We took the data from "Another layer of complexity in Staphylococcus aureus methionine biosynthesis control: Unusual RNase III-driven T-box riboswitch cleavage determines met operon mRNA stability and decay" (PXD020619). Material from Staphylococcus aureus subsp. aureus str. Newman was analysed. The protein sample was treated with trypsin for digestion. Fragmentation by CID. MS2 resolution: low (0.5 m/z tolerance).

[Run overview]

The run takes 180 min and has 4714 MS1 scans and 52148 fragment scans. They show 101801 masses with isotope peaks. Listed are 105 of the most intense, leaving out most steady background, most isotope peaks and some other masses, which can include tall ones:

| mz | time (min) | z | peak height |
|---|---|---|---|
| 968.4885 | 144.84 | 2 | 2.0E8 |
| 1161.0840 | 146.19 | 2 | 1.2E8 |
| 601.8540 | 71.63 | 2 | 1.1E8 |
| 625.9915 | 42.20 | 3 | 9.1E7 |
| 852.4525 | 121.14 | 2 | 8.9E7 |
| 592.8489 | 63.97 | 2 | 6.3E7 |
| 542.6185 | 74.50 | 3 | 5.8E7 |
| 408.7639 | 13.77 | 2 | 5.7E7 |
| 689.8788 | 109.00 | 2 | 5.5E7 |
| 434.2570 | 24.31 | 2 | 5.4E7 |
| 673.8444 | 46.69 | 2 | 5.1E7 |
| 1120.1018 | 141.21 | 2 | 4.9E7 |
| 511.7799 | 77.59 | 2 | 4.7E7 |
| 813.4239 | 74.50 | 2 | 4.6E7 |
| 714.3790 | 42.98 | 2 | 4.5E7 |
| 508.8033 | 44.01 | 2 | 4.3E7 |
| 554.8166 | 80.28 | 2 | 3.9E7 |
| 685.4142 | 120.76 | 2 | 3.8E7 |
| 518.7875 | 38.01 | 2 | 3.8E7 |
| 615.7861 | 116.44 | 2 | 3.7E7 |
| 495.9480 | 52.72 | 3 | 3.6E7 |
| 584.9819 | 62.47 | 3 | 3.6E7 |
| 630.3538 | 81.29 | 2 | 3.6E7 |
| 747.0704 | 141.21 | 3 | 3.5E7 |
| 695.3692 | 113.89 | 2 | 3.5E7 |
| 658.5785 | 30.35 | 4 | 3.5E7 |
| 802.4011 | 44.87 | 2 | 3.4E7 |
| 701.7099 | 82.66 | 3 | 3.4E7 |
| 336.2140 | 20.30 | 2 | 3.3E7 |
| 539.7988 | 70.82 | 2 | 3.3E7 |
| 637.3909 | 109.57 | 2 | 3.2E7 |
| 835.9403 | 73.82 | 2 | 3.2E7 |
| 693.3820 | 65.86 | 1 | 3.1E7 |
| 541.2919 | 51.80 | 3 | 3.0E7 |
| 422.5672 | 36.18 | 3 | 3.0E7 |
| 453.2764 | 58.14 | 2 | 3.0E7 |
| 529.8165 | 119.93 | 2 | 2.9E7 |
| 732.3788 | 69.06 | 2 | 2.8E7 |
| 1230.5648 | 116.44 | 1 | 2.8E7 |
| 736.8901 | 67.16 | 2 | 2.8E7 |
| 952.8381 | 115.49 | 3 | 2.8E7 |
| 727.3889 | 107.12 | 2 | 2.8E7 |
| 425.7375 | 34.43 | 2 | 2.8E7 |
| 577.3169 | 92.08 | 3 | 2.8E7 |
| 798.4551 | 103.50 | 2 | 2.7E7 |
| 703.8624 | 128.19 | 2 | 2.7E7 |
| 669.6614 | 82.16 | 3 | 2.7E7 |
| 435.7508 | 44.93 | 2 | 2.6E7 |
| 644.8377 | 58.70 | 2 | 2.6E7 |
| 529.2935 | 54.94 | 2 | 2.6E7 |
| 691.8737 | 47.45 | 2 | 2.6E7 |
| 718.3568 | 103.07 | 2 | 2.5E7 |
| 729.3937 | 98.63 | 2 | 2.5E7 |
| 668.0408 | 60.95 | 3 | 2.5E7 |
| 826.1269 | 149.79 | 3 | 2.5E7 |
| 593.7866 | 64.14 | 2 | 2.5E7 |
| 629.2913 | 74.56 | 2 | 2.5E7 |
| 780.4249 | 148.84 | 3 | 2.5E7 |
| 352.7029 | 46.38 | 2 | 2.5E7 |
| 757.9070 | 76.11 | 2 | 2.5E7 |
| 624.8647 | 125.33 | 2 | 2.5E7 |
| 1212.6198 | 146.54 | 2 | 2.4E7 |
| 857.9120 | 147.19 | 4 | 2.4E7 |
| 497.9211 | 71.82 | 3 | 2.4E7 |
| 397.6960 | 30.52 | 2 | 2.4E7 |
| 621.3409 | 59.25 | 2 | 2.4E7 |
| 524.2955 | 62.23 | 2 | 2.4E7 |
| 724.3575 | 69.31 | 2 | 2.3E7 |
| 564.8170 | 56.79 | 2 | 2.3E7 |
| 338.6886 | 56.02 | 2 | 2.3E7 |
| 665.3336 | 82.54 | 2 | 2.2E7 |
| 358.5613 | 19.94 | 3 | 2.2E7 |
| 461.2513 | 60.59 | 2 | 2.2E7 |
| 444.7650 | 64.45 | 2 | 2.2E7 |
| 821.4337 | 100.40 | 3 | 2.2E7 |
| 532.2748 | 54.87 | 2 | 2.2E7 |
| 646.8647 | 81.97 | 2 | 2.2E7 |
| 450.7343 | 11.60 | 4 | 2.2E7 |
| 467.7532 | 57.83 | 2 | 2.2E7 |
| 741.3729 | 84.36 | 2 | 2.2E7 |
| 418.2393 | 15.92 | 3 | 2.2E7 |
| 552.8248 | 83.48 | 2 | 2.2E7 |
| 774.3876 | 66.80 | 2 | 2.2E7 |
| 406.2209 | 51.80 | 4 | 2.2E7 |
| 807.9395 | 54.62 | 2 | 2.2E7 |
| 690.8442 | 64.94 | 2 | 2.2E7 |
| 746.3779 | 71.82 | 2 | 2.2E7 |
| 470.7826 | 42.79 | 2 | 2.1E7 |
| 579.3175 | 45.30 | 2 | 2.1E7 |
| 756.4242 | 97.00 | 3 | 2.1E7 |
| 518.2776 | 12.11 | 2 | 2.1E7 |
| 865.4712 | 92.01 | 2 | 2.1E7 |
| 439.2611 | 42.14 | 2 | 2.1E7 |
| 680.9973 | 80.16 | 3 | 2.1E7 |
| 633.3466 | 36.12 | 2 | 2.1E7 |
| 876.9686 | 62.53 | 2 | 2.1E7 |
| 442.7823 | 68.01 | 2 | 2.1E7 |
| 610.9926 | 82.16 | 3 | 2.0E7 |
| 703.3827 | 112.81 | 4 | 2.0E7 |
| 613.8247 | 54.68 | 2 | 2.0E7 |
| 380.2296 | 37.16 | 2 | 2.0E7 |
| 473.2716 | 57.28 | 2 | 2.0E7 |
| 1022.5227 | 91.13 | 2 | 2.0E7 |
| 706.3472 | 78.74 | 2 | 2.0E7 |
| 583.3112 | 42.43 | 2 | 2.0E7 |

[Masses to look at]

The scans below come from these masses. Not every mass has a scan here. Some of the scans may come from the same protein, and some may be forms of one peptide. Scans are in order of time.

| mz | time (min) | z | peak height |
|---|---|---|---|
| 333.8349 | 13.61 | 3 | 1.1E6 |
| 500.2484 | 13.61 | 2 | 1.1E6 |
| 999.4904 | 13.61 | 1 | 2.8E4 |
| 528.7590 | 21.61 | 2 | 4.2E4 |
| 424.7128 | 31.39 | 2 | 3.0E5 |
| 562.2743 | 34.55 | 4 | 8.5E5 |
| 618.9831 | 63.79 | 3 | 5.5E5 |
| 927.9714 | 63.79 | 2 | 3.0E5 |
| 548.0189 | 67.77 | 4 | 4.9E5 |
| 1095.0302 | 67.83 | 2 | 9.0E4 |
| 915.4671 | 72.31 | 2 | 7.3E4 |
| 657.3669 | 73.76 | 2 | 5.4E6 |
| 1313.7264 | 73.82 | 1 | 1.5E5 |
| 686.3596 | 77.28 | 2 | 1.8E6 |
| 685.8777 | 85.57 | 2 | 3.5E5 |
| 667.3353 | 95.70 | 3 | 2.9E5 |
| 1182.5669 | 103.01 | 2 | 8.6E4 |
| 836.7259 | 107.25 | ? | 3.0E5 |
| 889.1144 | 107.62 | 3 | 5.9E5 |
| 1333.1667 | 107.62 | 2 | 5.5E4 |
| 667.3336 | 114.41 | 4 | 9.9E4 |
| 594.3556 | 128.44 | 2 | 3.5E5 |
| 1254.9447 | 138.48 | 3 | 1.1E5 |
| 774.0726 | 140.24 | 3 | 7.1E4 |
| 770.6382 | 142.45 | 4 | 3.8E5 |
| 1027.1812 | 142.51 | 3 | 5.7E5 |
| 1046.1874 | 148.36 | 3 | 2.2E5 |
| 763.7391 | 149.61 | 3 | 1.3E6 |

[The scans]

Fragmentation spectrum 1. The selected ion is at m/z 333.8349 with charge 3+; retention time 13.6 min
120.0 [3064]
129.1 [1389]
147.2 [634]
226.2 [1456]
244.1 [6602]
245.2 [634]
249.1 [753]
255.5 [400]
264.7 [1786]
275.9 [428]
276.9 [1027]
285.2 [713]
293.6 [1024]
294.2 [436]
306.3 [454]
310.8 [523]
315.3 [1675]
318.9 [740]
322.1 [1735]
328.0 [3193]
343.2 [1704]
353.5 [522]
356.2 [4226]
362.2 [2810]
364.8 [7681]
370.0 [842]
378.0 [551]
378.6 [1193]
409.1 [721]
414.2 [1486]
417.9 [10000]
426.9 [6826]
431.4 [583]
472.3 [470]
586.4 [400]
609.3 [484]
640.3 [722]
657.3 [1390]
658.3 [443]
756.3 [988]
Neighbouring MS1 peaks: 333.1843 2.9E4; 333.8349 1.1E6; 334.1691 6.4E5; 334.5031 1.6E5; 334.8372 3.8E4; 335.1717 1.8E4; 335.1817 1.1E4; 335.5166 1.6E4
Annotated peaks: 426.9 = y7^2+; 244.1 = y2; 328.0 = precursor-H2O^3+; 120.0 = immonium F; 362.2 = y6^2+; 264.7 = b4^2+; 343.2 = y3; 414.2 = b3; 226.2 = y2-H2O; 657.3 = b5; 129.1 = y1-H2O; 378.6 = b6^2+; 293.6 = y5^2+; 756.3 = b6; 249.1 = a2; 640.3 = b5-NH3; 147.2 = y1; 472.3 = y4; 658.3 = b5 M+1; 586.4 = y5
Leading candidate: FEHNEVPK
Assignment confidence: 0.99
Alternatives: -

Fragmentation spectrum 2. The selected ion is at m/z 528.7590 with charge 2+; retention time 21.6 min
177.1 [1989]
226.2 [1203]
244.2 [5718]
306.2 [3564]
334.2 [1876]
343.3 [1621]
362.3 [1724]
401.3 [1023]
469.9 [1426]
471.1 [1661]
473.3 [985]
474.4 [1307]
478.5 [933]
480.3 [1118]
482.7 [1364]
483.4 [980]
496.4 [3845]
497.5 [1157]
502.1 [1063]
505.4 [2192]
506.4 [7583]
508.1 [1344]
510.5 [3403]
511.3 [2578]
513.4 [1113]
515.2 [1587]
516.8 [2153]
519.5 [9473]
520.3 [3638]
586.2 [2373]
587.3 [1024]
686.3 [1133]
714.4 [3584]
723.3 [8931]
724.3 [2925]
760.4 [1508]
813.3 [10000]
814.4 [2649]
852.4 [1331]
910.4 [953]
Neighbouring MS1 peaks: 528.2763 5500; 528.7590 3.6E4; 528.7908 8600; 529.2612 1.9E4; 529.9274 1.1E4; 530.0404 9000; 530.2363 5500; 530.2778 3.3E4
Relative to scan 1, this peptide measures about 57.02 Da heavier. Shared peaks include scan 1's y2, y3, y5 and y6^2+. Shifted by that mass: that scan's b3 to 471.1, b5 to 714.4, b6 to 813.3.
Annotated peaks: 813.3 = b6; 519.5 = precursor-H2O^2+; 723.3 = y6; 244.2 = y2; 714.4 = b5; 306.2 = a2; 724.3 = y6 M+1; 814.4 = b6 M+1; 586.2 = y5; 177.1 = a1; 334.2 = b2; 362.3 = y6^2+; 471.1 = b3; 343.3 = y3; 852.4 = y7; 226.2 = y2-H2O; 686.3 = a5; 587.3 = y5 M+1; 910.4 = b7
Leading candidate: [Carbamidomethyl]-FEHNEVPK
Assignment confidence: 0.85
Alternatives: something else (0.15)

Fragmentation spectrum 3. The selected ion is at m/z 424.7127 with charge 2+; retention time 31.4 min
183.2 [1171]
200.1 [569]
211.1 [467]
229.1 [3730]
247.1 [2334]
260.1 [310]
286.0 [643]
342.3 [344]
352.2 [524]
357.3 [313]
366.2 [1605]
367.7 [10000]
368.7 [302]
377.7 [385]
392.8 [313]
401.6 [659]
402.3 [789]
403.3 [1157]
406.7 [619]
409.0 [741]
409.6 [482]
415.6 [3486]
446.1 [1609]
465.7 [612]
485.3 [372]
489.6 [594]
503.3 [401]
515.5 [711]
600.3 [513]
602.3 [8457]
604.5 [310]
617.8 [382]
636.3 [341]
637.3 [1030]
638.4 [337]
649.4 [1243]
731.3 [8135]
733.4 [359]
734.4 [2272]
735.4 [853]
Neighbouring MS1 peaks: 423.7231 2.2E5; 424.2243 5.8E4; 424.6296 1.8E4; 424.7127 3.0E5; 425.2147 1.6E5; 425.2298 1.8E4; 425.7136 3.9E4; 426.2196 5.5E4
Annotated peaks: 602.3 = b6; 731.3 = b7; 229.1 = y2-H2O; 415.6 = precursor-H2O^2+; 247.1 = y2; 446.1 = b4; 366.2 = b7^2+; 649.4 = y6; 183.2 = b2-NH3; 403.3 = y4; 200.1 = b2; 503.3 = b5; 485.3 = b5-H2O
Leading candidate: AKDMGVEV
Assignment confidence: 0.98
Alternatives: -

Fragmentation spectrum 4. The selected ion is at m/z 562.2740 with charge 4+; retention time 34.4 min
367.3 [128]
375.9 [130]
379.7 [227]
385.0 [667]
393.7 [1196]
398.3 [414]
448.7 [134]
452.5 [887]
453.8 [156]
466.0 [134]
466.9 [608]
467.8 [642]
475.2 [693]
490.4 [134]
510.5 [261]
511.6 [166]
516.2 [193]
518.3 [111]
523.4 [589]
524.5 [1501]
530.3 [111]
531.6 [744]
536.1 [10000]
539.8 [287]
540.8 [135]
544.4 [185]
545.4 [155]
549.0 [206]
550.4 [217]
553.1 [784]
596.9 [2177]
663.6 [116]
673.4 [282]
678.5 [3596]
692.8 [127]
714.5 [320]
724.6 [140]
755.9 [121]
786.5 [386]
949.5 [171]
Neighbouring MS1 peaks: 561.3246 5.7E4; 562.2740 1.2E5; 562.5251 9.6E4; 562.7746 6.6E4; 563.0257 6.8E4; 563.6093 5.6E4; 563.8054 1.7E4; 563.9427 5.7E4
Annotated peaks: 678.5 = b11^2+; 393.7 = b7^2+; 475.2 = b8^2+; 539.8 = b9-H2O^2+; 673.4 = b6; 549.0 = b9^2+
Leading candidate: TREGNDLYFEMSDSGVIK[Carbamidomethyl]K
Assignment confidence: 0.15
Alternatives: TREGNDLYFEM[Carbamidomethyl]SDSGVIKK (0.10); TREGNDLYFEMSD[Carbamidomethyl]SGVIKK (0.10); something else (0.65)
Same sequence; the site is what is uncertain.

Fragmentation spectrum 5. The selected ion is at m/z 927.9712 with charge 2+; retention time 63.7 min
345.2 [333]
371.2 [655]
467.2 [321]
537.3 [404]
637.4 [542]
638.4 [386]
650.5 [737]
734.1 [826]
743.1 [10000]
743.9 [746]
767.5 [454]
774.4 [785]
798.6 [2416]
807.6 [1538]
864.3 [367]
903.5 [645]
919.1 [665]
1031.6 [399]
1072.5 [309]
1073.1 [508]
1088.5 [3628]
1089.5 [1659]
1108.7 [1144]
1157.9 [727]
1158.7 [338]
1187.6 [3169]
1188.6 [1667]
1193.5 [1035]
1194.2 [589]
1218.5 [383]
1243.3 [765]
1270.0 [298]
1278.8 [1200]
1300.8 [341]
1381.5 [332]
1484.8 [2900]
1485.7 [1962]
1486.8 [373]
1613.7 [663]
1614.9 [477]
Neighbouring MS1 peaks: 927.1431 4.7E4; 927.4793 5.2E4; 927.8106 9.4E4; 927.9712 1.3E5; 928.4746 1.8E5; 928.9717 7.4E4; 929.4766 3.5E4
Annotated peaks: 743.1 = y13^2+; 1088.5 = y9; 1187.6 = y10; 1484.8 = y13; 798.6 = y14-H2O^2+; 1485.7 = y13 M+1; 1188.6 = y10 M+1; 1089.5 = y9 M+1; 807.6 = y14^2+; 734.1 = y13-H2O^2+; 774.4 = y6; 650.5 = b6-H2O; 919.1 = precursor-H2O^2+; 1613.7 = y14; 371.2 = b3; 903.5 = y7; 637.4 = y5; 1614.9 = y14 M+1; 767.5 = b7; 537.3 = b5-H2O; 1031.6 = y8; 1218.5 = b11; 1300.8 = y11; 345.2 = y3
Leading candidate: [Carbamidomethyl]-ALEPSIVGQEHYEVAR
Assignment confidence: 0.85
Alternatives: something else (0.15)

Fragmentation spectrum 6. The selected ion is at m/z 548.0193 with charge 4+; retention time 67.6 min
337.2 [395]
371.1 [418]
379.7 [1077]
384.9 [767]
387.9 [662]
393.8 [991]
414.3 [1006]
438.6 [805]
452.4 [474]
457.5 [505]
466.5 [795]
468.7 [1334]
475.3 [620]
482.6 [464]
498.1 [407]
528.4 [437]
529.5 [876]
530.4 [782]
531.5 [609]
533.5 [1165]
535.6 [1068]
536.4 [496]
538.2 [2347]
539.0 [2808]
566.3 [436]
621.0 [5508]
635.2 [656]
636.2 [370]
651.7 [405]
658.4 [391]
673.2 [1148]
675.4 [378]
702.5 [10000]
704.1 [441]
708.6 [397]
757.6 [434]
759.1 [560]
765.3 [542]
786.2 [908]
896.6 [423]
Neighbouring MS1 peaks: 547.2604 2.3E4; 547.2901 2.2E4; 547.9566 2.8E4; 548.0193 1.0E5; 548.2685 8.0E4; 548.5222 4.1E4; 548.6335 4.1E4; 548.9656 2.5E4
Annotated peaks: 702.5 = y12^2+; 621.0 = y11^2+; 538.2 = y10-H2O^2+; 468.7 = y12^3+; 673.2 = b6; 414.3 = y11^3+; 393.8 = b7^2+; 786.2 = b7; 482.6 = y9^2+; 371.1 = y3-NH3
Leading candidate: TREGNDLYFEMSDSGVIKK
Assignment confidence: 0.90
Alternatives: -

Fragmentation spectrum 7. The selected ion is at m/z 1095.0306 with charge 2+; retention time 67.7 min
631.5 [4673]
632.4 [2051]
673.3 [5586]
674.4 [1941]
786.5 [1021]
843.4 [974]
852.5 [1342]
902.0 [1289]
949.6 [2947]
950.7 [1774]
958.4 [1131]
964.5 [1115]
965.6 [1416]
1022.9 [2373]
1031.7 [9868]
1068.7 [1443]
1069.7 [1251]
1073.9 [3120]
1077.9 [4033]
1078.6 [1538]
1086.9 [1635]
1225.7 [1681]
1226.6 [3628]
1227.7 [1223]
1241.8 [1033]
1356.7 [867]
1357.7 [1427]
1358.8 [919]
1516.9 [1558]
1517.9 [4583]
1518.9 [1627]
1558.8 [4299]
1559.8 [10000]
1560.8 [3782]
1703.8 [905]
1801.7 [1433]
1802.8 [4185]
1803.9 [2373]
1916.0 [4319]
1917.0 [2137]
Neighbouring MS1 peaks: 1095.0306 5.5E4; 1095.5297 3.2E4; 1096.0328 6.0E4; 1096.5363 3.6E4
Annotated peaks: 673.3 = b6; 631.5 = y6; 1558.8 = b13; 1802.8 = y16; 949.6 = b8; 1803.9 = y16 M+1; 632.4 = y6 M+1; 674.4 = b6 M+1; 950.7 = b8 M+1; 1225.7 = b10; 1086.9 = precursor-NH3^2+; 1516.9 = y13; 1078.6 = b9-H2O; 1801.7 = b16; 902.0 = y16^2+; 964.5 = y9; 786.5 = b7; 1356.7 = b11
Leading candidate: TREGNDLYFEMSDSGVIKK
Assignment confidence: 0.99
Alternatives: -

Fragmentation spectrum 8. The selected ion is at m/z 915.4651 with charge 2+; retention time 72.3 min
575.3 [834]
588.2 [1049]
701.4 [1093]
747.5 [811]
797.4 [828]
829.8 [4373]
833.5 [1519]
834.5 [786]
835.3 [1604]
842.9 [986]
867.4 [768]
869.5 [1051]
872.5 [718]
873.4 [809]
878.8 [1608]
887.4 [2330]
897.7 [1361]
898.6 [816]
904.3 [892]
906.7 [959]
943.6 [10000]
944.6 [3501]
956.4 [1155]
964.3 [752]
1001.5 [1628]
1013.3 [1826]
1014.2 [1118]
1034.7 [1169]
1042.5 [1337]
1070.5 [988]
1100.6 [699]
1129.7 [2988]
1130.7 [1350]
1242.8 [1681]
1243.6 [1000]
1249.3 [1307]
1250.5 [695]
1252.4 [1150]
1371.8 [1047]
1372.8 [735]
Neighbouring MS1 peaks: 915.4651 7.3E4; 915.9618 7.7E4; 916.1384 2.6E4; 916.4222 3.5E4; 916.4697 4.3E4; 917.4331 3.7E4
Annotated peaks: 943.6 = y9; 829.8 = y16^2+; 944.6 = y9 M+1; 1129.7 = y11; 887.4 = b8; 1242.8 = y12; 1130.7 = y11 M+1; 1042.5 = y10; 701.4 = b6; 869.5 = b8-H2O; 588.2 = b5; 1371.8 = y13; 1243.6 = y12 M+1; 906.7 = precursor-H2O^2+; 575.3 = y5; 747.5 = y7; 1372.8 = y13 M+1
Leading candidate: [Carbamidomethyl]-DTGKEISVPVGDETLGR
Assignment confidence: 0.55
Alternatives: D[Carbamidomethyl]TGKEISVPVGDETLGR (0.10); something else (0.35)
Same sequence; the site is what is uncertain.

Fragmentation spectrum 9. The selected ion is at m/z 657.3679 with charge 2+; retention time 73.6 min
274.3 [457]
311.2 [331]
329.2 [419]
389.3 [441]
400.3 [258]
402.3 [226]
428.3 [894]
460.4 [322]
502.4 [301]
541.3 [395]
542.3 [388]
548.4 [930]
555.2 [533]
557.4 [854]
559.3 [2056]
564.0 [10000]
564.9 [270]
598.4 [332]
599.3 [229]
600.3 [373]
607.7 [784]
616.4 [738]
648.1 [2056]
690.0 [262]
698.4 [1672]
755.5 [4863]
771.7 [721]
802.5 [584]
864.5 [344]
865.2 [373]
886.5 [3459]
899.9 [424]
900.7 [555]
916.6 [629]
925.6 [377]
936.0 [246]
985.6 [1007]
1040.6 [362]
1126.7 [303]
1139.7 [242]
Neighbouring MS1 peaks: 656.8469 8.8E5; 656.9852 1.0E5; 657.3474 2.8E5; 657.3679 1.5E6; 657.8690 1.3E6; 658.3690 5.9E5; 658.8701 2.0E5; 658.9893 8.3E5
Annotated peaks: 755.5 = y7; 886.5 = y8; 559.3 = b5; 648.1 = precursor-H2O^2+; 698.4 = y6; 985.6 = y9; 548.4 = y10-H2O^2+; 428.3 = b4; 557.4 = y10^2+; 616.4 = b6; 274.3 = y2; 389.3 = y3; 329.2 = b3; 541.3 = b5-H2O; 925.6 = b9; 1040.6 = b10; 598.4 = b6-H2O; 311.2 = b3-H2O; 502.4 = y4; 400.3 = a4; 1139.7 = b11
Leading candidate: VTQVMGPVIDVR
Assignment confidence: 0.99
Alternatives: -

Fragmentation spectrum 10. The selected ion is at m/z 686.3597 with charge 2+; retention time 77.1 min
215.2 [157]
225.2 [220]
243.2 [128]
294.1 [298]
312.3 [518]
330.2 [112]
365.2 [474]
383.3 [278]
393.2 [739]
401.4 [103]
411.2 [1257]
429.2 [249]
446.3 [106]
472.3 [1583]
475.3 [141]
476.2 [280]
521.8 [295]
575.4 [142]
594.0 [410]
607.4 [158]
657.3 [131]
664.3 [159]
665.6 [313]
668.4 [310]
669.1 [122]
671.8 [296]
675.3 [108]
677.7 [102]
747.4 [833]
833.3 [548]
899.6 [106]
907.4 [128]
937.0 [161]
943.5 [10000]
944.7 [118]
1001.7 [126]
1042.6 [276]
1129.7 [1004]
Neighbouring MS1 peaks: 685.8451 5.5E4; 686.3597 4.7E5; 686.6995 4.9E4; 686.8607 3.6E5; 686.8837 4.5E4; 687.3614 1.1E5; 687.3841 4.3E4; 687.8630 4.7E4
Annotated peaks: 943.5 = y9; 472.3 = y9^2+; 411.2 = b4-H2O; 1129.7 = y11; 747.4 = y7; 312.3 = b3-H2O; 365.2 = y7-H2O^2+; 521.8 = y10^2+; 1042.6 = y10; 225.2 = b2-H2O; 607.4 = b6-H2O; 243.2 = b2; 944.7 = y9 M+1; 330.2 = b3; 446.3 = y4
Leading candidate: EISVPVGDETLGR
Assignment confidence: 0.99
Alternatives: -

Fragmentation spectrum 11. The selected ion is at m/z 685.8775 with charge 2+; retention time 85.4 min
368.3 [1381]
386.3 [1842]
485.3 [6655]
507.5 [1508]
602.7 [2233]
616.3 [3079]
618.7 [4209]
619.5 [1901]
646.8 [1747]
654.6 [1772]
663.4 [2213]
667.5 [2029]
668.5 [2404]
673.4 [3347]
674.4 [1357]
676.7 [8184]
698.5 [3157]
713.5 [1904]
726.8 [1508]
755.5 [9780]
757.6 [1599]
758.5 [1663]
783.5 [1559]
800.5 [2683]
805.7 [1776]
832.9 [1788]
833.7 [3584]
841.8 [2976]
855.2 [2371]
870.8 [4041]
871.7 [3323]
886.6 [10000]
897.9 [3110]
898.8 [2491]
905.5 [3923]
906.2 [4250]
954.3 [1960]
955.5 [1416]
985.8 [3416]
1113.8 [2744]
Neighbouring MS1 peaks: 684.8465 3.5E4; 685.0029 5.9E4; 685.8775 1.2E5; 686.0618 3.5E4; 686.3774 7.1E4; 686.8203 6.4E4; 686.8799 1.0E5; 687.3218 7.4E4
Annotated peaks: 886.6 = y8; 755.5 = y7; 676.7 = precursor-H2O^2+; 485.3 = b4; 985.8 = y9; 673.4 = b6; 698.5 = y6; 616.3 = b5; 1113.8 = y10; 386.3 = b3; 368.3 = b3-H2O; 674.4 = b6 M+1
Leading candidate: [Carbamidomethyl]-VTQVMGPVIDVR
Assignment confidence: 0.30
Alternatives: something else (0.70)

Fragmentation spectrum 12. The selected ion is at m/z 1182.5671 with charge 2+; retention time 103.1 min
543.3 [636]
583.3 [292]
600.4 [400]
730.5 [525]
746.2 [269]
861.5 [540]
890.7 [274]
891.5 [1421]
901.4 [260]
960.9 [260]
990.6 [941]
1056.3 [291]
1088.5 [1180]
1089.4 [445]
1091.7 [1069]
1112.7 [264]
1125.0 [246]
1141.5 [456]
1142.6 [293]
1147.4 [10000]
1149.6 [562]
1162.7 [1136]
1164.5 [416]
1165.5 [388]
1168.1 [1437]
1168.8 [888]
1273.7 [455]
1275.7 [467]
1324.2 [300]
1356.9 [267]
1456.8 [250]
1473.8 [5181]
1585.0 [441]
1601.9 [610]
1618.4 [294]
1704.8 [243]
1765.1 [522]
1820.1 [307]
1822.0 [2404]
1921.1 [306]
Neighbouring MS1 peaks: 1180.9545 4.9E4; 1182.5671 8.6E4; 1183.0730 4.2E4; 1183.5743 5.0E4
Annotated peaks: 1473.8 = y13; 1822.0 = y16; 891.5 = b8; 1088.5 = y20^2+; 1162.7 = y10; 1091.7 = y9; 990.6 = y8; 543.3 = b5; 1601.9 = y14; 861.5 = y7; 730.5 = y6; 1275.7 = y11; 1273.7 = b12; 1585.0 = y14-NH3; 600.4 = b6; 1820.1 = b17; 1921.1 = y17; 1356.9 = b13-H2O; 1456.8 = y13-NH3
Leading candidate: [Carbamidomethyl]-MPSAVGYQPTLATEMGQLQER
Assignment confidence: 0.60
Alternatives: M[Carbamidomethyl]PSAVGYQPTLATEMGQLQER (0.30)
Same sequence; the site is what is uncertain.

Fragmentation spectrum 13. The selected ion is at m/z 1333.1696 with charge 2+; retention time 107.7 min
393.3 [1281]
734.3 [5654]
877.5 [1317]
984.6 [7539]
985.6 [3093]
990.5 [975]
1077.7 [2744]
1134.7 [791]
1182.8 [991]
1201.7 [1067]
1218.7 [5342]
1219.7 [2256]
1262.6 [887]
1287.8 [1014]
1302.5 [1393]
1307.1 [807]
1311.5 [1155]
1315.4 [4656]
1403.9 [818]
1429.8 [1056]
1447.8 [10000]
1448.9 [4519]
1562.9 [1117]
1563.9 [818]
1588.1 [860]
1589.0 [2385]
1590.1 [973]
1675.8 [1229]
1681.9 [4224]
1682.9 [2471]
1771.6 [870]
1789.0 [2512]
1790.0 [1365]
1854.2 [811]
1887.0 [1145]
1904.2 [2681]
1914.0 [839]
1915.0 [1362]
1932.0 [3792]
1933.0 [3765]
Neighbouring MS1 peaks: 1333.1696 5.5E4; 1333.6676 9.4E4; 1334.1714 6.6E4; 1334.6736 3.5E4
Annotated peaks: 1447.8 = y12; 984.6 = y8; 734.3 = y6; 1218.7 = b11; 1448.9 = y12 M+1; 1681.9 = b15; 1932.0 = b17; 1933.0 = b17 M+1; 985.6 = y8 M+1; 1789.0 = y15; 1682.9 = b15 M+1; 1219.7 = b11 M+1; 1790.0 = y15 M+1; 1915.0 = b17-NH3; 877.5 = b8; 393.3 = y3; 1675.8 = y14; 1887.0 = y16-NH3; 1562.9 = y13; 1201.7 = b11-NH3; 1429.8 = y12-H2O; 1182.8 = y20^2+; 990.5 = b9; 1262.6 = y10; 1914.0 = b17-H2O; 1563.9 = y13 M+1; 1403.9 = b13
Leading candidate: TTVANFKDILDGKYDHIPEDAFR
Assignment confidence: 0.90
Alternatives: -

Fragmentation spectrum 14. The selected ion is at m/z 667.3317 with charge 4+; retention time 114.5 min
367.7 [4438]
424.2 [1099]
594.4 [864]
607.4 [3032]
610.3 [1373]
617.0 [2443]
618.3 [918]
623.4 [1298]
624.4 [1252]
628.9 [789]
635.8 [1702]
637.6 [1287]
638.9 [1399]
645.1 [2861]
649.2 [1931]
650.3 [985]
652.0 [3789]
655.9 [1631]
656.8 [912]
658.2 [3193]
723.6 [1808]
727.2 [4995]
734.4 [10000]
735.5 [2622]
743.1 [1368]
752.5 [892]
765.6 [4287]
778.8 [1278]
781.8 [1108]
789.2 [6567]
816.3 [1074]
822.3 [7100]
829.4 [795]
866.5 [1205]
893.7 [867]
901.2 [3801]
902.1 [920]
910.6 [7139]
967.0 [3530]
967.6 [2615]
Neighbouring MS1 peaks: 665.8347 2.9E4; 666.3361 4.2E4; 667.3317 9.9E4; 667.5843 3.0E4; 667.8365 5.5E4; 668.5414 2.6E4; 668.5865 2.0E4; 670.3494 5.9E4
Annotated peaks: 734.4 = y6; 910.6 = b16^2+; 822.3 = y21^3+; 789.2 = y20^3+; 727.2 = y18^3+; 367.7 = y6^2+; 765.6 = y19^3+; 967.0 = b17^2+; 607.4 = b16^3+; 645.1 = b17^3+; 735.5 = y6 M+1; 638.9 = b12^2+; 610.3 = b11^2+; 781.8 = y13^2+; 424.2 = y7^2+; 618.3 = b6-NH3
Leading candidate: TTVAN[Deamidated]FKDILDGKYDHIPEDAFR
Assignment confidence: 0.75
Alternatives: something else (0.25)

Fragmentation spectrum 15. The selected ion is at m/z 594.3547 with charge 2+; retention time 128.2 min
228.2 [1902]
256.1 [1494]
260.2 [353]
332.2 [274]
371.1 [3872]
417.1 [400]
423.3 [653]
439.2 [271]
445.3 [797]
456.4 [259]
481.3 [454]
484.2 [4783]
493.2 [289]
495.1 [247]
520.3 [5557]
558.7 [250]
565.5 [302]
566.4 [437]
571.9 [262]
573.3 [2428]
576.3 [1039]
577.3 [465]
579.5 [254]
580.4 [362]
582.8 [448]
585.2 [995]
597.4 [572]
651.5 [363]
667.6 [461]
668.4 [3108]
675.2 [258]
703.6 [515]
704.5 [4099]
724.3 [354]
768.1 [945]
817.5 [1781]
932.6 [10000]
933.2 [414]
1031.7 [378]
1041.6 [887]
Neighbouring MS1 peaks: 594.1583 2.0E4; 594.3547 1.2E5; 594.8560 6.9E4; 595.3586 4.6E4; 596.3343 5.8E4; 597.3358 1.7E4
Annotated peaks: 932.6 = y8; 520.3 = y4; 484.2 = b4; 704.5 = y6; 371.1 = b3; 668.4 = b6; 573.3 = y5-H2O; 228.2 = a2; 817.5 = y7; 256.1 = b2; 585.2 = precursor-H2O^2+; 1041.6 = b9; 423.3 = y3; 597.4 = b5; 1031.7 = y9; 260.2 = y2; 456.4 = a4; 579.5 = b5-H2O
Leading candidate: [Carbamidomethyl]-VVDLLAPYIK
Assignment confidence: 0.90
Alternatives: -

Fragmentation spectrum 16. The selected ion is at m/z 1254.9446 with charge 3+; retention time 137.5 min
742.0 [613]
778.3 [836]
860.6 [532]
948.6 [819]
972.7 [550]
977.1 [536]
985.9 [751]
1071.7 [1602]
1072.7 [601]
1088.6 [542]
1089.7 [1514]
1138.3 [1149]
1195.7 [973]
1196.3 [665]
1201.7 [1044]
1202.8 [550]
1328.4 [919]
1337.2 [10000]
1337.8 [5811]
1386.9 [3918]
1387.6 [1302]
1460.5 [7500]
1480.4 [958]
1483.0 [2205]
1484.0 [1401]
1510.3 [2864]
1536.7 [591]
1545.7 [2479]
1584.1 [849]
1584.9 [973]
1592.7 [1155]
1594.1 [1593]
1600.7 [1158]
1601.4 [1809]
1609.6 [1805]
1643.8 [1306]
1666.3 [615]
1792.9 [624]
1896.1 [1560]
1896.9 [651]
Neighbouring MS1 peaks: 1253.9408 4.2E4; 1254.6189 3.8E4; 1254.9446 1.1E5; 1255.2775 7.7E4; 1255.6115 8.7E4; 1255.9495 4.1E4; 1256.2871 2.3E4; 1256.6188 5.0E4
Annotated peaks: 1337.2 = y25^2+; 1460.5 = y27^2+; 1386.9 = y26^2+; 1510.3 = y28^2+; 1545.7 = y29^2+; 1609.6 = y30^2+; 1071.7 = b11-H2O; 1089.7 = b11; 1600.7 = y30-H2O^2+; 1196.3 = y22^2+; 1666.3 = y31^2+; 1536.7 = y29-H2O^2+
Leading candidate: GSVTSIQAVFVPADDYTDPAPATAFAHLDATTN[Deamidated]LER
Assignment confidence: 0.25
Alternatives: GSVTSIQAVFVPADDYTDPAPATAFAHLDATTNLER as its M+1 isotope (0.10); something else (0.65)

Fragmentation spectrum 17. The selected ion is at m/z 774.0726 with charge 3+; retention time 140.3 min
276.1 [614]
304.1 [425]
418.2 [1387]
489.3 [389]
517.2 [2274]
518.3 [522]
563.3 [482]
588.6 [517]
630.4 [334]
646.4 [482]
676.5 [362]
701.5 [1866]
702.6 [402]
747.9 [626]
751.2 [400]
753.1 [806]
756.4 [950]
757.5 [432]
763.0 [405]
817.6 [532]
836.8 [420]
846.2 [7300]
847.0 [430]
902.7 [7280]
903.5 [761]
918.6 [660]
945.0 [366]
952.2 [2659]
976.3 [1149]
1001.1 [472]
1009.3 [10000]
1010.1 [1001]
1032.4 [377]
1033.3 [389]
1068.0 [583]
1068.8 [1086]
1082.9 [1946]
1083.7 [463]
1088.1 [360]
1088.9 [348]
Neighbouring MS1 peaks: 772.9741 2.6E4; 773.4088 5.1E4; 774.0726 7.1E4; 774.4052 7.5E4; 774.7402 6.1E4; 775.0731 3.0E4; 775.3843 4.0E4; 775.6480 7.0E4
Annotated peaks: 1009.3 = y18^2+; 846.2 = y15^2+; 902.7 = y16^2+; 952.2 = y17^2+; 517.2 = b4; 1082.9 = y19^2+; 418.2 = b3; 753.1 = y13^2+; 276.1 = a2; 817.6 = y14^2+; 518.3 = b4 M+1; 588.6 = y10^2+; 563.3 = y5; 304.1 = b2; 676.5 = y6; 630.4 = b5
Leading candidate: [Carbamidomethyl]-VFNVLGETIDLKEEISDSVR
Assignment confidence: 0.85
Alternatives: something else (0.15)

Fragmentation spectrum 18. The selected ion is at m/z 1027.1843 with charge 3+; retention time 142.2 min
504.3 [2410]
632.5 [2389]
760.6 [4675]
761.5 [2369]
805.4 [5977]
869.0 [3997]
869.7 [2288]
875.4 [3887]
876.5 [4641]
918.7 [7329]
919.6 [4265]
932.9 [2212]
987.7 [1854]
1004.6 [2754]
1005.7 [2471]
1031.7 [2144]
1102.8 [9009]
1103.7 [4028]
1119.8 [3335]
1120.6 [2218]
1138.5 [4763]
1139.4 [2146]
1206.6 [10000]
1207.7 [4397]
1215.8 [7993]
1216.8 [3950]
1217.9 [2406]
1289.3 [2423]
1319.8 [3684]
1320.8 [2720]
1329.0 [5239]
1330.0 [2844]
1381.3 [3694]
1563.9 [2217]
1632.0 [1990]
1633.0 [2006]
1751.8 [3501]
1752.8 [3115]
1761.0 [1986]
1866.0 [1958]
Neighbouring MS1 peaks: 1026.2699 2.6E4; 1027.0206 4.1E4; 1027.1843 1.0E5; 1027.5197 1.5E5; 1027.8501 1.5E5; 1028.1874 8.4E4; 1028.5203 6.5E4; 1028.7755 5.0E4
Annotated peaks: 1206.6 = y10; 1102.8 = b9; 1215.8 = b10; 918.7 = b7; 805.4 = b6; 1329.0 = b11; 1138.5 = y20^2+; 760.6 = y6; 876.5 = y15^2+; 1207.7 = y10 M+1; 919.6 = b7 M+1; 1103.7 = b9 M+1; 1216.8 = b10 M+1; 875.4 = y7; 1319.8 = y11; 1751.8 = y15; 1119.8 = y9; 1752.8 = y15 M+1; 1330.0 = b11 M+1; 1004.6 = y8; 1320.8 = y11 M+1; 504.3 = y4; 632.5 = y5; 761.5 = y6 M+1; 1120.6 = y9 M+1; 1563.9 = y13; 932.9 = y16^2+; 1031.7 = b8; 1633.0 = b14 M+1; 1632.0 = b14; 1761.0 = b15
Leading candidate: YRELQDIIAILGMDELSDEDKQTVER
Assignment confidence: 0.99
Alternatives: -

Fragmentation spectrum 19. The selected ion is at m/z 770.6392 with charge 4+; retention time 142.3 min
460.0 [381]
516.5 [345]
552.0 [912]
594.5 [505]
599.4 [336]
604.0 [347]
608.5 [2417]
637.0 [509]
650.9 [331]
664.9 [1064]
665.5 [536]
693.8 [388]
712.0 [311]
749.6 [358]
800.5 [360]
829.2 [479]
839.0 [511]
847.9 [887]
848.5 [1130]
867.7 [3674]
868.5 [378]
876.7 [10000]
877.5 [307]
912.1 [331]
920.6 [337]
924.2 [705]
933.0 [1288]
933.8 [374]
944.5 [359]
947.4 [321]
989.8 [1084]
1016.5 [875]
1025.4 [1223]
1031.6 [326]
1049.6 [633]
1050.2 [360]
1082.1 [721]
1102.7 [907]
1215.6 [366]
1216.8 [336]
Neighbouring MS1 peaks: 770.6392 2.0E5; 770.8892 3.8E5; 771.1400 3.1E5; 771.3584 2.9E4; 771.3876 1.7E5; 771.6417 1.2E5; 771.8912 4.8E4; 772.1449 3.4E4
Same neutral mass as scan 18, at another charge and at about the same time. Shared peaks include that scan's b8, b9, b10, y15^2+ and y16^2+.
Annotated peaks: 876.7 = y15^2+; 867.7 = y15-H2O^2+; 608.5 = b10^2+; 933.0 = y16^2+; 1025.4 = y18^2+; 989.8 = y17^2+; 664.9 = b11^2+; 552.0 = b9^2+; 1102.7 = b9; 847.9 = y14^2+; 1215.6 = b10; 604.0 = y10^2+; 1216.8 = b10 M+1; 1031.6 = b8
Leading candidate: YRELQDIIAILGMDELSDEDKQTVER
Assignment confidence: 0.90
Alternatives: -

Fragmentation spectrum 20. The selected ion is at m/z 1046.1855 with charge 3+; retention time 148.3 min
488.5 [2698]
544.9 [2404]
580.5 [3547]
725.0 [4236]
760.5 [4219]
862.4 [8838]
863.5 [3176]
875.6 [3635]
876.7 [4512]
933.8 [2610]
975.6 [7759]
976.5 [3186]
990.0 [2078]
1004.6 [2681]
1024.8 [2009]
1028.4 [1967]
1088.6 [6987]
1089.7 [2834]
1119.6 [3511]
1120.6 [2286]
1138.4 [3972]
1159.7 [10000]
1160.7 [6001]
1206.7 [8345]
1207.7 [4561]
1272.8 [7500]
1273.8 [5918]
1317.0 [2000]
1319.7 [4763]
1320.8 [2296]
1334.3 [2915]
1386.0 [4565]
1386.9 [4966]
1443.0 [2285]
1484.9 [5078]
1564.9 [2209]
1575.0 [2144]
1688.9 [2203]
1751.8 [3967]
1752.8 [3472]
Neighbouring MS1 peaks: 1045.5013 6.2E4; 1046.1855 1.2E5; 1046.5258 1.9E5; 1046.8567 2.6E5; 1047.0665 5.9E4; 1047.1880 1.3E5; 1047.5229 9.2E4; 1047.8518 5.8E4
Annotated peaks: 1159.7 = b9; 862.4 = b6; 1206.7 = y10; 975.6 = b7; 1272.8 = b10; 1088.6 = b8; 1160.7 = b9 M+1; 1273.8 = b10 M+1; 1319.7 = y11; 1207.7 = y10 M+1; 876.7 = y15^2+; 725.0 = y12^2+; 760.5 = y6; 1138.4 = y20^2+; 1751.8 = y15; 875.6 = y7; 580.5 = b9^2+; 1119.6 = y9; 1752.8 = y15 M+1; 976.5 = b7 M+1; 863.5 = b6 M+1; 1089.7 = b8 M+1; 488.5 = b7^2+; 1004.6 = y8; 544.9 = b8^2+; 1320.8 = y11 M+1; 1120.6 = y9 M+1; 1443.0 = b12; 1688.9 = b14; 1024.8 = y18^2+; 1317.0 = b22^2+
Leading candidate: [Carbamidomethyl]-YRELQDIIAILGMDELSDEDKQTVER
Assignment confidence: 0.45
Alternatives: YRELQD[Carbamidomethyl]IIAILGMDELSDEDKQTVER (0.10); YRE[Carbamidomethyl]LQDIIAILGMDELSDEDKQTVER (0.10); something else (0.35)
Same sequence; the site is what is uncertain.

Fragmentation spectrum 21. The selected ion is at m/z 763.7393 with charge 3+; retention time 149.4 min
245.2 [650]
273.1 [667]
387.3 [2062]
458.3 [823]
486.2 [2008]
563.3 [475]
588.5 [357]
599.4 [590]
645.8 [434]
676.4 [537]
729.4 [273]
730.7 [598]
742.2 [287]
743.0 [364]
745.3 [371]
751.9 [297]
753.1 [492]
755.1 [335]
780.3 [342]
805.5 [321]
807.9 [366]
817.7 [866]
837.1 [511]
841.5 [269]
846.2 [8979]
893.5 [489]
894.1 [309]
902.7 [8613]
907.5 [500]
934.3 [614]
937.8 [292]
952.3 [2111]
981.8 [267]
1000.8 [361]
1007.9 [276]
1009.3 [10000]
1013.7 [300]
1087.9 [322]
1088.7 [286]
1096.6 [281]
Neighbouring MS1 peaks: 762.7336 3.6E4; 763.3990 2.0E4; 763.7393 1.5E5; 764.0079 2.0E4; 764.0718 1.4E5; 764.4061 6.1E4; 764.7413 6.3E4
Relative to scan 17, the neutral mass is about 31.00 Da lighter. Recurring here: scan 17's y6, y10^2+, y13^2+, y14^2+, y15^2+, y16^2+, y17^2+ and y18^2+. Moved by the same mass: that scan's b2 to 273.1, b3 to 387.3, b4 to 486.2, b5 to 599.4.
Annotated peaks: 1009.3 = y18^2+; 846.2 = y15^2+; 902.7 = y16^2+; 952.3 = y17^2+; 387.3 = b3; 486.2 = b4; 817.7 = y14^2+; 458.3 = a4 or y4-H2O; 273.1 = b2; 245.2 = a2; 934.3 = y8; 599.4 = b5; 676.4 = y6; 907.5 = b16^2+; 753.1 = y13^2+; 563.3 = y5; 645.8 = y11^2+; 743.0 = b13^2+; 588.5 = y10^2+; 805.5 = y7; 1096.6 = b10-H2O
Leading candidate: [Delta:H(2)C(2)]-VFNVLGETIDLKEEISDSVR
Assignment confidence: 0.85
Alternatives: something else (0.15)

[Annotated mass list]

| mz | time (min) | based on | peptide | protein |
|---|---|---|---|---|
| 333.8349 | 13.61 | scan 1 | FEHNEVPK | atpD |
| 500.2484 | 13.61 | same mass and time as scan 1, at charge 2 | FEHNEVPK | atpD |
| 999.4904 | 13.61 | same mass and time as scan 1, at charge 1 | FEHNEVPK | atpD |
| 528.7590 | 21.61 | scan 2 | [Carbamidomethyl]-FEHNEVPK | atpD |
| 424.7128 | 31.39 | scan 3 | AKDMGVEV | atpD |
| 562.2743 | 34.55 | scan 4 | TREGNDLYFEMSDSGVIK[Carbamidomethyl]K (only a guess) | atpD, if the peptide is right |
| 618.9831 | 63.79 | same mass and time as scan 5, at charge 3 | [Carbamidomethyl]-ALEPSIVGQEHYEVAR | atpD |
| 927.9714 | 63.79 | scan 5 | [Carbamidomethyl]-ALEPSIVGQEHYEVAR | atpD |
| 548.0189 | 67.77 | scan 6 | TREGNDLYFEMSDSGVIKK | atpD |
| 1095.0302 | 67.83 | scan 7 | TREGNDLYFEMSDSGVIKK | atpD |
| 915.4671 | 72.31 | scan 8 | [Carbamidomethyl]-DTGKEISVPVGDETLGR (uncertain) | atpD, if the peptide is right |
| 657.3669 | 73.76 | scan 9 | VTQVMGPVIDVR | atpD |
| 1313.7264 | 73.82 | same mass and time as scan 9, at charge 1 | VTQVMGPVIDVR | atpD |
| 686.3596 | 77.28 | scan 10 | EISVPVGDETLGR | atpD |
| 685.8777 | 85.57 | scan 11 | [Carbamidomethyl]-VTQVMGPVIDVR (only a guess) | atpD, if the peptide is right |
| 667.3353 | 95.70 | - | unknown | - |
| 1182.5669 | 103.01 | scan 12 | [Carbamidomethyl]-MPSAVGYQPTLATEMGQLQER (site uncertain) | atpD |
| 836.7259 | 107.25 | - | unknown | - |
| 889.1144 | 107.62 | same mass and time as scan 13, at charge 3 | TTVANFKDILDGKYDHIPEDAFR | atpD |
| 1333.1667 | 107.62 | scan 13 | TTVANFKDILDGKYDHIPEDAFR | atpD |
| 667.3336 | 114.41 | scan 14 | TTVAN[Deamidated]FKDILDGKYDHIPEDAFR (uncertain) | atpD, if the peptide is right |
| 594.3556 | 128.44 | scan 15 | [Carbamidomethyl]-VVDLLAPYIK | atpD |
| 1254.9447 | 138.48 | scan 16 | GSVTSIQAVFVPADDYTDPAPATAFAHLDATTN[Deamidated]LER (only a guess) | atpD, if the peptide is right |
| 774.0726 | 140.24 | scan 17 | [Carbamidomethyl]-VFNVLGETIDLKEEISDSVR | atpD |
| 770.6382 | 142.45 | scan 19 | YRELQDIIAILGMDELSDEDKQTVER | atpD |
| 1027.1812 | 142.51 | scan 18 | YRELQDIIAILGMDELSDEDKQTVER | atpD |
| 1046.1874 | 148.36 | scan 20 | [Carbamidomethyl]-YRELQDIIAILGMDELSDEDKQTVER (only a guess) | atpD, if the peptide is right |
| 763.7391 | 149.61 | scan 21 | [Delta:H(2)C(2)]-VFNVLGETIDLKEEISDSVR | atpD |

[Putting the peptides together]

- Scans 1, 2, 3, 5, 6, 7, 9, 10, 12, 13, 15, 17, 18, 19 and 21: 11 peptides of ATP synthase subunit beta (atpD, A6QIU7). These scans cover residues 6-25, 79-111, 138-147, 189-207, 268-288, 350-365, 374-399, 429-451 and 463-470 of its 470 residues. Scans 4, 8, 11, 14, 16 and 20 may belong here too.